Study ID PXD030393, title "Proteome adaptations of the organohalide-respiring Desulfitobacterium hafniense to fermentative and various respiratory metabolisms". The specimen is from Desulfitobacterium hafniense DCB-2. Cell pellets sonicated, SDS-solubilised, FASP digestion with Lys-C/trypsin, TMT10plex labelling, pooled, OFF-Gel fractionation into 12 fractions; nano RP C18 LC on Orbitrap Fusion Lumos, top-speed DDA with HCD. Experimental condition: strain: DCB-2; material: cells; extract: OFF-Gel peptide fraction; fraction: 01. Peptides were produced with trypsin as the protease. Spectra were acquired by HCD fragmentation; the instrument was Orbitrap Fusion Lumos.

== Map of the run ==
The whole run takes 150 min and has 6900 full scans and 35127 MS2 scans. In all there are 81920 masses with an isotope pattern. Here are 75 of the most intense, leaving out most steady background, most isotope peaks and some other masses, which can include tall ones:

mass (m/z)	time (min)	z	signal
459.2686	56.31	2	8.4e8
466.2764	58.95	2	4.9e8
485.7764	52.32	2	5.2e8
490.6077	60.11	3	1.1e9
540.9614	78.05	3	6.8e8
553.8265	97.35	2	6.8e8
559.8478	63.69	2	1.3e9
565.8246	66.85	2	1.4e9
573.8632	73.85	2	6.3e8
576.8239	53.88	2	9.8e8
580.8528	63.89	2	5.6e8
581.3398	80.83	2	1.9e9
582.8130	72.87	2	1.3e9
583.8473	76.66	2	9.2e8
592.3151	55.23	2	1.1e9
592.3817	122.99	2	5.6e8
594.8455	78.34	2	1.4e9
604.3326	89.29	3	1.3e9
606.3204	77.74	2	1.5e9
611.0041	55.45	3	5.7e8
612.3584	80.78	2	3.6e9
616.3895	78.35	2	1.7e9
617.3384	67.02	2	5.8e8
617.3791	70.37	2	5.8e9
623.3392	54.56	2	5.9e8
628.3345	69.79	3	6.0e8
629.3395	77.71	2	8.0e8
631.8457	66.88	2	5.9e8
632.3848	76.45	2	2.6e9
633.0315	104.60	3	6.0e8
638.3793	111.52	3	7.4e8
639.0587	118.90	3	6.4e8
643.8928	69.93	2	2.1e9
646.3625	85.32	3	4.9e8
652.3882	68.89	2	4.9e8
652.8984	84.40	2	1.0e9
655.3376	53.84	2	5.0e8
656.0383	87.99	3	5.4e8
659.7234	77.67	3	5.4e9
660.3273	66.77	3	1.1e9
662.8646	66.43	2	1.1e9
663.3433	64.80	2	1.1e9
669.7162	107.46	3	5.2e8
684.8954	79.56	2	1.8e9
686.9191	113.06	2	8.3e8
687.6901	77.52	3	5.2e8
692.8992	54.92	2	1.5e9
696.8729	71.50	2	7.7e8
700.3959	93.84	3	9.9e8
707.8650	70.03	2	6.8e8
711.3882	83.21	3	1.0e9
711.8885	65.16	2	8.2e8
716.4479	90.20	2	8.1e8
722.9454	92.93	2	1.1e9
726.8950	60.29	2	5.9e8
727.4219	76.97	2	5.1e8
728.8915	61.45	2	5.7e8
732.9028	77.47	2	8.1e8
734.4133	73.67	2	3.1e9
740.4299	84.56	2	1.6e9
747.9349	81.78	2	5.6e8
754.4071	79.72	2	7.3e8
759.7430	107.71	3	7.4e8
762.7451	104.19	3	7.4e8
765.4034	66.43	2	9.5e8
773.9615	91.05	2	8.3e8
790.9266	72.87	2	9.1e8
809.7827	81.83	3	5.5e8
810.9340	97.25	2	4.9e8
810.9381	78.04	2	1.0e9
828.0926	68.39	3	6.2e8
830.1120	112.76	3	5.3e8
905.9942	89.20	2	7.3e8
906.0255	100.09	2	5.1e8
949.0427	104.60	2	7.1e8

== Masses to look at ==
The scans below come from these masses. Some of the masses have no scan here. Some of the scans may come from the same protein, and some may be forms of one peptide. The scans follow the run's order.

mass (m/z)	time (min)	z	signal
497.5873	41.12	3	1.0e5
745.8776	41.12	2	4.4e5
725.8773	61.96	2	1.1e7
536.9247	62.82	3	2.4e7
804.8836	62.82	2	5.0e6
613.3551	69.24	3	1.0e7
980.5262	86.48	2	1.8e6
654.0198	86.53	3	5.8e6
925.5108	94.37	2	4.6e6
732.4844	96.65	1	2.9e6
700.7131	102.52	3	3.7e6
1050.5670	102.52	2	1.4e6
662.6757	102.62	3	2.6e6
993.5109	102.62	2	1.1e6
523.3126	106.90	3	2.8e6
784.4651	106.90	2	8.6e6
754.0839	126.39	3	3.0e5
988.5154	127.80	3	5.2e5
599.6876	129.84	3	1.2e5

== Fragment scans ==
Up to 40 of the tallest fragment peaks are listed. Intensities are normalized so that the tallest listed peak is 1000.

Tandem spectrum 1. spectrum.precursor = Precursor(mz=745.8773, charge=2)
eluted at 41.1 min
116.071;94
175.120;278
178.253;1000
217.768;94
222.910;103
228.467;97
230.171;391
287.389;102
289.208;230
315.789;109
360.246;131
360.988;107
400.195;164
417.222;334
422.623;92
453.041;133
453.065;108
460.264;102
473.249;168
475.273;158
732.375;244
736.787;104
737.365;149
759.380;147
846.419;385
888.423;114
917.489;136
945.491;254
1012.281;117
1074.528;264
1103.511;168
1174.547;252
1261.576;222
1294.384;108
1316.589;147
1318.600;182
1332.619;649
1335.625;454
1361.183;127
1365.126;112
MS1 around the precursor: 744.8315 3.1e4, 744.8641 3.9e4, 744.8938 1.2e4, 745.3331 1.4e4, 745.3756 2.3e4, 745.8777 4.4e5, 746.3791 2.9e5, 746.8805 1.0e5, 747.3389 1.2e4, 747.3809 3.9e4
Assigned peaks:
  175.120 y1 +R
  417.222 y3 +QN
  759.380 y6 +NVE
  888.423 y7 +E
  1103.511 y9 +SQ
  1174.547 y10 +A
  475.273 b3 +[+229.1629]-SAS
  732.375 b5 +QE
  846.419 b6 +N
  945.491 b7 +V
  1074.528 b8 +E
  400.195 y3-NH3
  289.208 a1
  360.246 a2
  917.489 a7
  737.365 p-NH3^2
  230.171 whole tag
Leading candidate: [+229.1629]-SASQENVEQNR (prob. 99%)
Protein: Aminotransferase class I and II (Dhaf_3098, B8G060)

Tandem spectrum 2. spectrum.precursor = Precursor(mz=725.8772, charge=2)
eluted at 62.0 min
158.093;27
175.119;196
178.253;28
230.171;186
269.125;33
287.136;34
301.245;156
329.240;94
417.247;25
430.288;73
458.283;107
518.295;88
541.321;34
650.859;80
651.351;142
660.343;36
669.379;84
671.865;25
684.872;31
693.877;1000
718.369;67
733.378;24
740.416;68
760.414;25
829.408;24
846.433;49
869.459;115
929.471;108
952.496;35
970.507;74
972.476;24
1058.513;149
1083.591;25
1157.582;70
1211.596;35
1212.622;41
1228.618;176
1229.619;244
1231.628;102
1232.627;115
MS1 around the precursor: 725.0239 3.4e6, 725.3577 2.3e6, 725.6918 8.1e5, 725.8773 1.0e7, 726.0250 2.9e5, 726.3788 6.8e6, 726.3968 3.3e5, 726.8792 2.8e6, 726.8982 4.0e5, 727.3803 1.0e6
Assigned peaks:
  175.119 y1 +R
  417.247 y3 +LE
  518.295 y4 +T
  718.369 y6 +AE
  846.433 y7 +Q
  329.240 b1 +[+229.1629]-V
  458.283 b2 +E
  733.378 b4 +M[+15.9949]Q
  158.093 y1-NH3
  287.136 y2-NH3
  829.408 y7-NH3
  929.471 y8-CH4SO
  1058.513 y9-CH4SO
  541.321 b3-CH4SO
  669.379 b4-CH4SO
  740.416 b5-CH4SO
  869.459 b6-CH4SO
  970.507 b7-CH4SO
  1083.591 b8-CH4SO
  301.245 a1
  430.288 a2
  693.877 p-CH4SO^2
  230.171 whole tag
Leading candidate: [+229.1629]-VEM[+15.9949]QAETLER (prob. 99%)
Protein: Cyclic pyranopterin monophosphate synthase (moaC, B8FNT2)

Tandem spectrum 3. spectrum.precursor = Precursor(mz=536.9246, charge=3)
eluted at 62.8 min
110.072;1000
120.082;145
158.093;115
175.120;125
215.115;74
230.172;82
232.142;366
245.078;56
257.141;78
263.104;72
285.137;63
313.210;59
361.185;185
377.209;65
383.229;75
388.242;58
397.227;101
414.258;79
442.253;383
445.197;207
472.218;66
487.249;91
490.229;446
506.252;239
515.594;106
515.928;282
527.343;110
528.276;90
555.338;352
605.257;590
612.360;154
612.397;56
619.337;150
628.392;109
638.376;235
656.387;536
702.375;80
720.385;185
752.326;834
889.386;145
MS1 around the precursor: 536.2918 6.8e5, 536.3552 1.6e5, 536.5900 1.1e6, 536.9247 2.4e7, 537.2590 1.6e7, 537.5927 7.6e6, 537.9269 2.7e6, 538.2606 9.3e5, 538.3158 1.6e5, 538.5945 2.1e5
Assigned peaks:
  175.120 y1 +R
  232.142 y2 +G
  361.185 y3 +E
  490.229 y4 +E
  605.257 y5 +D
  752.326 y6 +F
  889.386 y7 +H
  445.197 y7^2
  377.209 b1 +[+229.1629]-M[+15.9949]
  506.252 b2 +E
  619.337 b3 +L
  720.385 b4 +T
  158.093 y1-NH3
  215.115 y2-NH3
  472.218 y4-H2O
  442.253 b2-CH4SO
  555.338 b3-CH4SO
  656.387 b4-CH4SO
  702.375 b4-H2O
  515.594 p-CH4SO^3
  245.078 DE internal
  257.141 HF-CO internal
  263.104 FD internal
  285.137 HF internal
  110.072 immonium H
  120.082 immonium F
  230.172 whole tag
Leading candidate: [+229.1629]-M[+15.9949]ELTHFDEEGR (prob. 99%)
Protein: Cyclic pyranopterin monophosphate synthase (moaC, B8FNT2)

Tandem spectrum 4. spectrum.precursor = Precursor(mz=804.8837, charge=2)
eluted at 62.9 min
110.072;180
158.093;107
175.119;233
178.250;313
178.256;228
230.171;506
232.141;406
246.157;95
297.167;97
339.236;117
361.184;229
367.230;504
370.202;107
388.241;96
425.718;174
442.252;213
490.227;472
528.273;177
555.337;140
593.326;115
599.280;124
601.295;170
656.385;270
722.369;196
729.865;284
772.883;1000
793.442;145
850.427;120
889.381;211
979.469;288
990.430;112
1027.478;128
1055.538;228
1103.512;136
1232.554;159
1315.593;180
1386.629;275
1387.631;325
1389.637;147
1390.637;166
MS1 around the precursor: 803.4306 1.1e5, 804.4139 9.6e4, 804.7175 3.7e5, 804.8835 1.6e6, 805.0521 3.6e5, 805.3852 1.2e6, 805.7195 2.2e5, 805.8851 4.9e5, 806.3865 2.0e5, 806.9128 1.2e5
The same neutral mass as scan 3, in a different charge state and at about the same time. Recurring here: scan 3's y1, y2, y3, y4 and y7.
Assigned peaks:
  175.119 y1 +R
  232.141 y2 +G
  361.184 y3 +E
  490.227 y4 +E
  889.381 y7 +HFD
  990.430 y8 +T
  1103.512 y9 +L
  1232.554 y10 +E
  158.093 y1-NH3
  442.252 b2-CH4SO
  555.337 b3-CH4SO
  656.385 b4-CH4SO
  793.442 b5-CH4SO
  1055.538 b7-CH4SO
  772.883 p-CH4SO^2
  110.072 immonium H
  230.171 whole tag
Leading candidate: [+229.1629]-M[+15.9949]ELTHFDEEGR (prob. 99%)
Protein: Cyclic pyranopterin monophosphate synthase (moaC, B8FNT2)

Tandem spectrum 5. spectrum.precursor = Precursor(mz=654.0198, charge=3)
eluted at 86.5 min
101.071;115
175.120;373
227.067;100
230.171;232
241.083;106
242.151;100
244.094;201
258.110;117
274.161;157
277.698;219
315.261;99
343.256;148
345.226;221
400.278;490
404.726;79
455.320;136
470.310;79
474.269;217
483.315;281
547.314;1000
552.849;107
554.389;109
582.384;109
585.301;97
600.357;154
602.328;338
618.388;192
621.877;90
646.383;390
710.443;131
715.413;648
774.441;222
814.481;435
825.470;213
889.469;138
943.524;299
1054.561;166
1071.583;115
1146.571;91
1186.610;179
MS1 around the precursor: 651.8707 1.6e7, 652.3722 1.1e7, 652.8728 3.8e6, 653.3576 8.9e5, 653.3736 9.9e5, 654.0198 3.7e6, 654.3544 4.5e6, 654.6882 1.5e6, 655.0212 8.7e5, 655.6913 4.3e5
Assigned peaks:
  175.120 y1 +R
  345.226 y3 +AV
  474.269 y4 +E
  602.328 y5 +Q
  715.413 y6 +L
  814.481 y7 +V
  943.524 y8 +E
  1071.583 y9 +Q
  1186.610 y10 +D
  343.256 b1 +[+229.1629]-I
  400.278 b2 +G
  547.314 b3 +M[+15.9949]
  646.383 b4 +V
  774.441 b5 +Q
  889.469 b6 +D
  1146.571 b8 +QE
  585.301 y5-NH3
  1054.561 y9-NH3
  483.315 b3-CH4SO
  582.384 b4-CH4SO
  710.443 b5-CH4SO
  825.470 b6-CH4SO
  315.261 a1
  618.388 a4
  242.151 LQ internal
  244.094 QD internal
  258.110 QE internal
  101.071 immonium Q
  230.171 whole tag
Leading candidate: [+229.1629]-IGM[+15.9949]VQDQEVLQEAVR (prob. 99%)
Protein: Aminotransferase class I and II (Dhaf_3098, B8G060)

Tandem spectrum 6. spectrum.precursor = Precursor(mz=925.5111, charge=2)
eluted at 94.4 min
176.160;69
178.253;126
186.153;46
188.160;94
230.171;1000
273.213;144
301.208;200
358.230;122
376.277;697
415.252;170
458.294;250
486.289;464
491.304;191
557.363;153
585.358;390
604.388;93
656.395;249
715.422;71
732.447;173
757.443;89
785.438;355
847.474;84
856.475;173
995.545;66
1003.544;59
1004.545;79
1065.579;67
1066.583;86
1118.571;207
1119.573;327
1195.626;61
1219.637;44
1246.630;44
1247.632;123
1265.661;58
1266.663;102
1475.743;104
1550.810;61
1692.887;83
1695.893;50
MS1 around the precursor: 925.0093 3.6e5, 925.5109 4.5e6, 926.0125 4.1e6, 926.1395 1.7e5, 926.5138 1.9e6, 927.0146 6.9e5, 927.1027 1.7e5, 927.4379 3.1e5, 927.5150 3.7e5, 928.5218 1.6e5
Assigned peaks: none
Leading candidate: none found

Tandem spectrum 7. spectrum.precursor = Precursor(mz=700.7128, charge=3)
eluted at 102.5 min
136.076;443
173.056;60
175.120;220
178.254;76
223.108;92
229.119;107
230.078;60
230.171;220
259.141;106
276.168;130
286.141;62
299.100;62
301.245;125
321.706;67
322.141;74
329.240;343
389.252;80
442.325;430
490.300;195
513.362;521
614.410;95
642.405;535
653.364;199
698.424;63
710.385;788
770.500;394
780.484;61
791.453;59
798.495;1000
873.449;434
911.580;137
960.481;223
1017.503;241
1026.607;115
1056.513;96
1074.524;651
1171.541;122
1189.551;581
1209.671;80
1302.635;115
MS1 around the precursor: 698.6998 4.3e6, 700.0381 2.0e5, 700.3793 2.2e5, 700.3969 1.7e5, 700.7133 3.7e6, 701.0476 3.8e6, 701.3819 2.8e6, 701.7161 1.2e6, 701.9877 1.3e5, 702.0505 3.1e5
Assigned peaks:
  175.120 y1 +R
  276.168 y2 +T
  389.252 y3 +L
  490.300 y4 +T
  653.364 y5 +Y
  710.385 y6 +G
  873.449 y7 +Y
  960.481 y8 +S
  1017.503 y9 +G
  1074.524 y10 +G
  1189.551 y11 +D
  1302.635 y12 +L
  329.240 b1 +[+229.1629]-V
  442.325 b2 +L
  513.362 b3 +A
  642.405 b4 +E
  798.495 b6 +GV
  911.580 b7 +L
  1026.607 b8 +D
  259.141 y2-NH3
  1056.513 y10-H2O
  1171.541 y11-H2O
  780.484 b6-H2O
  1209.671 b11-H2O
  301.245 a1
  614.410 a4
  770.500 a6
  173.056 DG internal
  229.119 LD internal
  230.078 DGG internal
  286.141 EGV internal
  322.141 GYT internal
  136.076 immonium Y
  230.171 whole tag
Leading candidate: [+229.1629]-VLAEGVLDGGSYGYTLTR (prob. 99%)
Protein: Aminotransferase class I and II (Dhaf_3098, B8G060)

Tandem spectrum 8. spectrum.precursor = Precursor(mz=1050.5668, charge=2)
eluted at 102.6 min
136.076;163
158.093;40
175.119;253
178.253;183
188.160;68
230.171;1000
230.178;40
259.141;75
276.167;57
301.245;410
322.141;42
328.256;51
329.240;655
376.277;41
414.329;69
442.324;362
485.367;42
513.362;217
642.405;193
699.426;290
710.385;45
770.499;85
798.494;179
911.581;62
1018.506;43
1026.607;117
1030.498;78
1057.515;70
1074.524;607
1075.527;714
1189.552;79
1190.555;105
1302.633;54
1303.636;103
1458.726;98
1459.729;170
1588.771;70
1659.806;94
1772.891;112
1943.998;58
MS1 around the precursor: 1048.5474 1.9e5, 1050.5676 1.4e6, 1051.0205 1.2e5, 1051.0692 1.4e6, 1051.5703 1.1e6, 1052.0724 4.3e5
The same neutral mass as scan 7, at another charge and at about the same time. Shared peaks include scan 7's b7, b8, y1, y2, y6, y10, y11 and y12.
Assigned peaks:
  175.119 y1 +R
  276.167 y2 +T
  710.385 y6
  1074.524 y10
  1189.552 y11 +D
  1302.633 y12 +L
  1458.726 y14 +GV
  329.240 b1 +[+229.1629]-V
  442.324 b2 +L
  513.362 b3 +A
  642.405 b4 +E
  699.426 b5 +G
  798.494 b6 +V
  911.581 b7 +L
  1026.607 b8 +D
  158.093 y1-NH3
  259.141 y2-NH3
  301.245 a1
  414.329 a2
  485.367 a3
  770.499 a6
  322.141 GYT internal
  136.076 immonium Y
  230.171 whole tag
  1075.527 y10 M+1
  1190.555 y11 M+1
  1459.729 y14 M+1
Leading candidate: [+229.1629]-VLAEGVLDGGSYGYTLTR (prob. 99%)
Protein: Aminotransferase class I and II (Dhaf_3098, B8G060)

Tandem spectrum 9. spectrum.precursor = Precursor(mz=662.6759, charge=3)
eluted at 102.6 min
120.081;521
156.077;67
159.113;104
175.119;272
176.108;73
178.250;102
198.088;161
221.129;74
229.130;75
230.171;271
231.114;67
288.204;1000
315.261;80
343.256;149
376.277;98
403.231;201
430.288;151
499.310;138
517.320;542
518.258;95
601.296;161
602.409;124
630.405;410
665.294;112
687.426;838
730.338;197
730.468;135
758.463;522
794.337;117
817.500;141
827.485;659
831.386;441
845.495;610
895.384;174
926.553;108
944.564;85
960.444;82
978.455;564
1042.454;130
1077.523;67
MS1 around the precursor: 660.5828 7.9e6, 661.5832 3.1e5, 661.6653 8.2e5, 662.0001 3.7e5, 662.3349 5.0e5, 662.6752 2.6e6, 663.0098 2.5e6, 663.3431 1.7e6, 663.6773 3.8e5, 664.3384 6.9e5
Assigned peaks:
  175.119 y1 +R
  288.204 y2 +L
  403.231 y3 +D
  518.258 y4 +D
  665.294 y5 +M[+15.9949]
  794.337 y6 +E
  895.384 y7 +T
  1042.454 y8 +F
  343.256 b1 +[+229.1629]-L
  430.288 b2 +S
  517.320 b3 +S
  630.405 b4 +L
  687.426 b5 +G
  758.463 b6 +A
  845.495 b7 +S
  944.564 b8 +V
  601.296 y5-CH4SO
  730.338 y6-CH4SO
  831.386 y7-CH4SO
  978.455 y8-CH4SO
  1077.523 y9-CH4SO
  499.310 b3-H2O
  827.485 b7-H2O
  926.553 b8-H2O
  315.261 a1
  602.409 a4
  730.468 a6
  817.500 a7
  120.081 immonium F
  230.171 whole tag
Leading candidate: [+229.1629]-LSSLGASVFTEM[+15.9949]DDLR (prob. 99%)
Protein: Aminotransferase class I and II (Dhaf_3098, B8G060)

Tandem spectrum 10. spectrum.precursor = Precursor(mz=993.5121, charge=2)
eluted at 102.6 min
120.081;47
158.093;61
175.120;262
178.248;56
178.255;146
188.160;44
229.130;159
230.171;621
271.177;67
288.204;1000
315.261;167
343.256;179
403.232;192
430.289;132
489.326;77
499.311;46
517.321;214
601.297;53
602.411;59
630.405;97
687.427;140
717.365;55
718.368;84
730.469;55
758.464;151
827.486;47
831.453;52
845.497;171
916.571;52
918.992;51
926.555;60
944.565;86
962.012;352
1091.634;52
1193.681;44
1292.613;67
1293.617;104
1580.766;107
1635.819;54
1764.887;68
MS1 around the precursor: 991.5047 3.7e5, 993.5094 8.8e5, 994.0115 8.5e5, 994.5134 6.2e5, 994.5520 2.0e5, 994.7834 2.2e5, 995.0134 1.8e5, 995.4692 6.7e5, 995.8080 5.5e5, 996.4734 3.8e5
The same neutral mass as scan 9, in a different charge state and at about the same time. The peaks in common include scan 9's b4, b5, b6, b7, b8, y1, y2 and y3.
Assigned peaks:
  175.120 y1 +R
  288.204 y2 +L
  403.232 y3 +D
  343.256 b1 +[+229.1629]-L
  430.289 b2 +S
  517.321 b3 +S
  630.405 b4 +L
  687.427 b5 +G
  758.464 b6 +A
  845.497 b7 +S
  944.565 b8 +V
  1091.634 b9 +F
  158.093 y1-NH3
  271.177 y2-NH3
  601.297 y5-CH4SO
  1292.613 y12-CH4SO
  499.311 b3-H2O
  827.486 b7-H2O
  926.555 b8-H2O
  315.261 a1
  489.326 a3
  602.411 a4
  730.469 a6
  916.571 a8
  120.081 immonium F
  230.171 whole tag
  1293.617 y12-CH4SO M+1
Leading candidate: [+229.1629]-LSSLGASVFTEM[+15.9949]DDLR (prob. 99%)
Protein: Aminotransferase class I and II (Dhaf_3098, B8G060)

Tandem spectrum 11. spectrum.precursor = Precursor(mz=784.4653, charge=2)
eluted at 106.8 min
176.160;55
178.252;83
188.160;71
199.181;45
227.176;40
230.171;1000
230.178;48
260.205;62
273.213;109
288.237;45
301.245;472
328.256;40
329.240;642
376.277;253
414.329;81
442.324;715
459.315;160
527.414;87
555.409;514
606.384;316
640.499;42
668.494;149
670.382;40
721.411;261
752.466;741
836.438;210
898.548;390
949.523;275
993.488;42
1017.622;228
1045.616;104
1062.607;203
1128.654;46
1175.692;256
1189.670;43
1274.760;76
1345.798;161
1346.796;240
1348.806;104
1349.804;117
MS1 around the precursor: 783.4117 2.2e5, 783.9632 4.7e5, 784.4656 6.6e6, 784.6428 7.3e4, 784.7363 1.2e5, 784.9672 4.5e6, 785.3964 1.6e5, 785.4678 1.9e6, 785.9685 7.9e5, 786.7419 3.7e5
Assigned peaks:
  376.277 y1 +K[+229.1629]
  670.382 y3 +FM[+15.9949]
  329.240 b1 +[+229.1629]-V
  442.324 b2 +L
  555.409 b3 +I
  668.494 b4 +I
  898.548 b6 +DD
  1045.616 b7 +F
  459.315 y2-CH4SO
  606.384 y3-CH4SO
  721.411 y4-CH4SO
  836.438 y5-CH4SO
  949.523 y6-CH4SO
  1062.607 y7-CH4SO
  1175.692 y8-CH4SO
  1128.654 b8-CH4SO
  301.245 a1
  414.329 a2
  527.414 a3
  640.499 a4
  1017.622 a7
  752.466 p-CH4SO^2
  199.181 LI-CO internal
  227.176 LI internal
  230.171 whole tag
Leading candidate: [+229.1629]-VLIIDDFM[+15.9949]K[+229.1629] (prob. 99%)
Protein: Purine operon repressor, PurR (Dhaf_0089, B8FY53)

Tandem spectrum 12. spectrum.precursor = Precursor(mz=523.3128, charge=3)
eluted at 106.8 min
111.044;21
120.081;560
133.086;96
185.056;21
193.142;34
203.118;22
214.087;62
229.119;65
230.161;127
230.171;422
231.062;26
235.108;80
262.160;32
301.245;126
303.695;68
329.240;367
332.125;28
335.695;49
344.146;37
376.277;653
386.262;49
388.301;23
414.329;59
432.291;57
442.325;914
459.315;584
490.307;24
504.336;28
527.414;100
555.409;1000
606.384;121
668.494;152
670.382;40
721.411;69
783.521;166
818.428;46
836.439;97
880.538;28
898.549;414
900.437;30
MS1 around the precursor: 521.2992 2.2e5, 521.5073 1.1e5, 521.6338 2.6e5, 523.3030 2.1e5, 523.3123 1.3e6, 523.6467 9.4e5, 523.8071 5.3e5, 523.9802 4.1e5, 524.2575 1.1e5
The same neutral mass as scan 11, in a different charge state and at about the same time. Recurring here: that scan's b1, b2, b3, b4, b6, y1 and y3.
Assigned peaks:
  376.277 y1 +K[+229.1629]
  262.160 y2^2 +M[+15.9949]
  670.382 y3 +F
  335.695 y3^2
  900.437 y5 +DD
  329.240 b1 +[+229.1629]-V
  442.325 b2 +L
  555.409 b3 +I
  668.494 b4 +I
  783.521 b5 +D
  898.549 b6 +D
  459.315 y2-CH4SO
  230.161 y2-CH4SO^2
  606.384 y3-CH4SO
  303.695 y3-CH4SO^2
  721.411 y4-CH4SO
  836.439 y5-CH4SO
  880.538 b6-H2O
  301.245 a1
  414.329 a2
  527.414 a3
  229.119 ID internal
  231.062 DD internal
  344.146 IDD internal
  120.081 immonium F
  230.171 whole tag
Leading candidate: [+229.1629]-VLIIDDFM[+15.9949]K[+229.1629] (prob. 99%)
Protein: Purine operon repressor, PurR (Dhaf_0089, B8FY53)

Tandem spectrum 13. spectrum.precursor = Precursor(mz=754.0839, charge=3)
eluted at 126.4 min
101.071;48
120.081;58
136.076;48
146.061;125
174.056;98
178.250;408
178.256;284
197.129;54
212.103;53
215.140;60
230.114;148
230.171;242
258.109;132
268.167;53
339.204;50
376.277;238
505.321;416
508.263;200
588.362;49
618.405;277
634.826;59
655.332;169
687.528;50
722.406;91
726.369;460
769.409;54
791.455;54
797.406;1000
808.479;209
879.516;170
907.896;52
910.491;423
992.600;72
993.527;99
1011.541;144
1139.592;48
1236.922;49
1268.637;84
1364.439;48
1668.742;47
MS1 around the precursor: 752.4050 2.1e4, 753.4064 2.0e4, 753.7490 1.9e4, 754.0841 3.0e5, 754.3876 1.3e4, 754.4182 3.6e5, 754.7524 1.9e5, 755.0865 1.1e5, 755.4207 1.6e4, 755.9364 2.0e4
Assigned peaks:
  376.277 y1 +K[+229.1629]
  505.321 y2 +E
  618.405 y3 +I
  808.479 y4 +W[+3.9949]
  879.516 y5 +A
  992.600 y6 +L
  508.263 b2 +[+229.1629]-YD
  655.332 b3 +F
  726.369 b4 +A
  797.406 b5 +A
  910.491 b6 +L
  1011.541 b7 +T
  1139.592 b8 +Q
  1268.637 b9 +E
  791.455 y4-NH3
  993.527 b7-H2O
  769.409 a5
  197.129 LT-H2O internal
  212.103 TQ-H2O internal
  215.140 LT internal
  230.114 TQ internal
  258.109 QE internal
  101.071 immonium Q
  120.081 immonium F
  136.076 immonium Y
  230.171 whole tag
Leading candidate: [+229.1629]-YDFAALTQELAW[+3.9949]IEK[+229.1629] (prob. 90%)
Protein: Tetratricopeptide repeat protein (Dhaf_3013, B8FYW3)

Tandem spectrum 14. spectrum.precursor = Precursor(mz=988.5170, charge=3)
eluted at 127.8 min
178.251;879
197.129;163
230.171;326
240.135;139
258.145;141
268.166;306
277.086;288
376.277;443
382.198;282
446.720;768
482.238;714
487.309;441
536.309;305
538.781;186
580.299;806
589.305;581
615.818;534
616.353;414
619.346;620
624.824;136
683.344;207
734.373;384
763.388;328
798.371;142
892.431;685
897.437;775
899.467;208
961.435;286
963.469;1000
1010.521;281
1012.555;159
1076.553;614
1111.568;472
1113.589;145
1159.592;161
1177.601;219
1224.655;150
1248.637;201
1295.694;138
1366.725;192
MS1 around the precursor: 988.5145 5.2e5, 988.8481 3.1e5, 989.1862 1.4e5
Assigned peaks:
  376.277 y1 +K[+229.1629]
  536.309 y2 +C[+57.0215]
  683.344 y3 +M[+15.9949]
  798.371 y4 +D
  961.435 y5 +Y
  487.309 b3 +[+229.1629]-TGV
  616.353 b4 +E
  763.388 b5 +M[+15.9949]
  892.431 b6 +E
  963.469 b7 +A
  1076.553 b8 +L
  1177.601 b9 +T
  1248.637 b10 +A
  619.346 y3-CH4SO
  734.373 y4-CH4SO
  897.437 y5-CH4SO
  1010.521 y6-CH4SO
  1111.568 y7-CH4SO
  1224.655 y8-CH4SO
  1295.694 y9-CH4SO
  1366.725 y10-CH4SO
  899.467 b7-CH4SO
  1012.555 b8-CH4SO
  1159.592 b9-H2O
  240.135 AVS-H2O internal
  258.145 AVS internal
  230.171 whole tag
Leading candidate: [+229.1629]-TGVEM[+15.9949]EALTAVSVAALTIYDM[+15.9949]C[+57.0215]K[+229.1629] (prob. 99%)
Protein: Cyclic pyranopterin monophosphate synthase (moaC, B8FNT2)

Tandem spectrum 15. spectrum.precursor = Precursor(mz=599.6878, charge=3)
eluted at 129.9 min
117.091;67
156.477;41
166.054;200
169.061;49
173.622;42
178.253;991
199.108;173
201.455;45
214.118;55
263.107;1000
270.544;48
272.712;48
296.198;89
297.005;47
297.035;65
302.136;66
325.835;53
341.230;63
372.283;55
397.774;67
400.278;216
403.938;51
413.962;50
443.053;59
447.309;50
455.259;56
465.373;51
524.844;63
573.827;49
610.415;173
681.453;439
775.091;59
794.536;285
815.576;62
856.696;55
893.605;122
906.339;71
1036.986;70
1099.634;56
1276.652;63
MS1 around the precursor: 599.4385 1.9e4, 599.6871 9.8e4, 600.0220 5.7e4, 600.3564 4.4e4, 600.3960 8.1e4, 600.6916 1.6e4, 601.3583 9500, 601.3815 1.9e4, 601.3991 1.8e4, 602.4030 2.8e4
Assigned peaks:
  166.054 y1 +M[+15.9949]
  263.107 y2 +P
  400.278 b2 +[+229.1629]-GI
  610.415 b4 +PL
  681.453 b5 +A
  794.536 b6 +L
  893.605 b7 +V
  199.108 y2-CH4SO
  372.283 a2
  302.136 TAE internal
Leading candidate: [+229.1629]-GIPLALVTAEALGVPM[+15.9949] (prob. 90%)
Protein: Purine operon repressor, PurR (Dhaf_0089, B8FY53)

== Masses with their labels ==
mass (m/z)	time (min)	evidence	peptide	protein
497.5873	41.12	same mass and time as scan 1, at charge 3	[+229.1629]-SASQENVEQNR	Aminotransferase class I and II (B8G060)
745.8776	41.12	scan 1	[+229.1629]-SASQENVEQNR	Aminotransferase class I and II (B8G060)
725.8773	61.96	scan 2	[+229.1629]-VEM[+15.9949]QAETLER	moaC
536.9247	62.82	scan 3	[+229.1629]-M[+15.9949]ELTHFDEEGR	moaC
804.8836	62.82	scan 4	[+229.1629]-M[+15.9949]ELTHFDEEGR	moaC
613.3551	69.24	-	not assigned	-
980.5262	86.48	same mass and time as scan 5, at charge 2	[+229.1629]-IGM[+15.9949]VQDQEVLQEAVR	Aminotransferase class I and II (B8G060)
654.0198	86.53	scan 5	[+229.1629]-IGM[+15.9949]VQDQEVLQEAVR	Aminotransferase class I and II (B8G060)
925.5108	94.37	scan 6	not assigned	-
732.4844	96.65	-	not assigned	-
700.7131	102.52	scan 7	[+229.1629]-VLAEGVLDGGSYGYTLTR	Aminotransferase class I and II (B8G060)
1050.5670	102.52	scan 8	[+229.1629]-VLAEGVLDGGSYGYTLTR	Aminotransferase class I and II (B8G060)
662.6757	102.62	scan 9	[+229.1629]-LSSLGASVFTEM[+15.9949]DDLR	Aminotransferase class I and II (B8G060)
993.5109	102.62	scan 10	[+229.1629]-LSSLGASVFTEM[+15.9949]DDLR	Aminotransferase class I and II (B8G060)
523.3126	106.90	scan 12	[+229.1629]-VLIIDDFM[+15.9949]K[+229.1629]	Purine operon repressor, PurR (B8FY53)
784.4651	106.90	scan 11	[+229.1629]-VLIIDDFM[+15.9949]K[+229.1629]	Purine operon repressor, PurR (B8FY53)
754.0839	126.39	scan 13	[+229.1629]-YDFAALTQELAW[+3.9949]IEK[+229.1629]	Tetratricopeptide repeat protein (B8FYW3)
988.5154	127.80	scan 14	[+229.1629]-TGVEM[+15.9949]EALTAVSVAALTIYDM[+15.9949]C[+57.0215]K[+229.1629]	moaC
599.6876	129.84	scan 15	[+229.1629]-GIPLALVTAEALGVPM[+15.9949]	Purine operon repressor, PurR (B8FY53)

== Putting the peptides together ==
- Scans 1, 5, 7, 8, 9 and 10: 4 peptides of Aminotransferase class I and II (Dhaf_3098, B8G060). These scans cover residues 6-21, 50-67, 283-293 and 364-378 of its 388 residues.
- Scans 2, 3, 4 and 14: 3 peptides of Cyclic pyranopterin monophosphate synthase (moaC, B8FNT2). These scans cover residues 1-11, 33-42 and 107-129 of its 163 residues.
- Scans 11, 12 and 15: 2 peptides of Purine operon repressor, PurR (Dhaf_0089, B8FY53). These scans cover residues 142-157 and 200-208 of its 278 residues.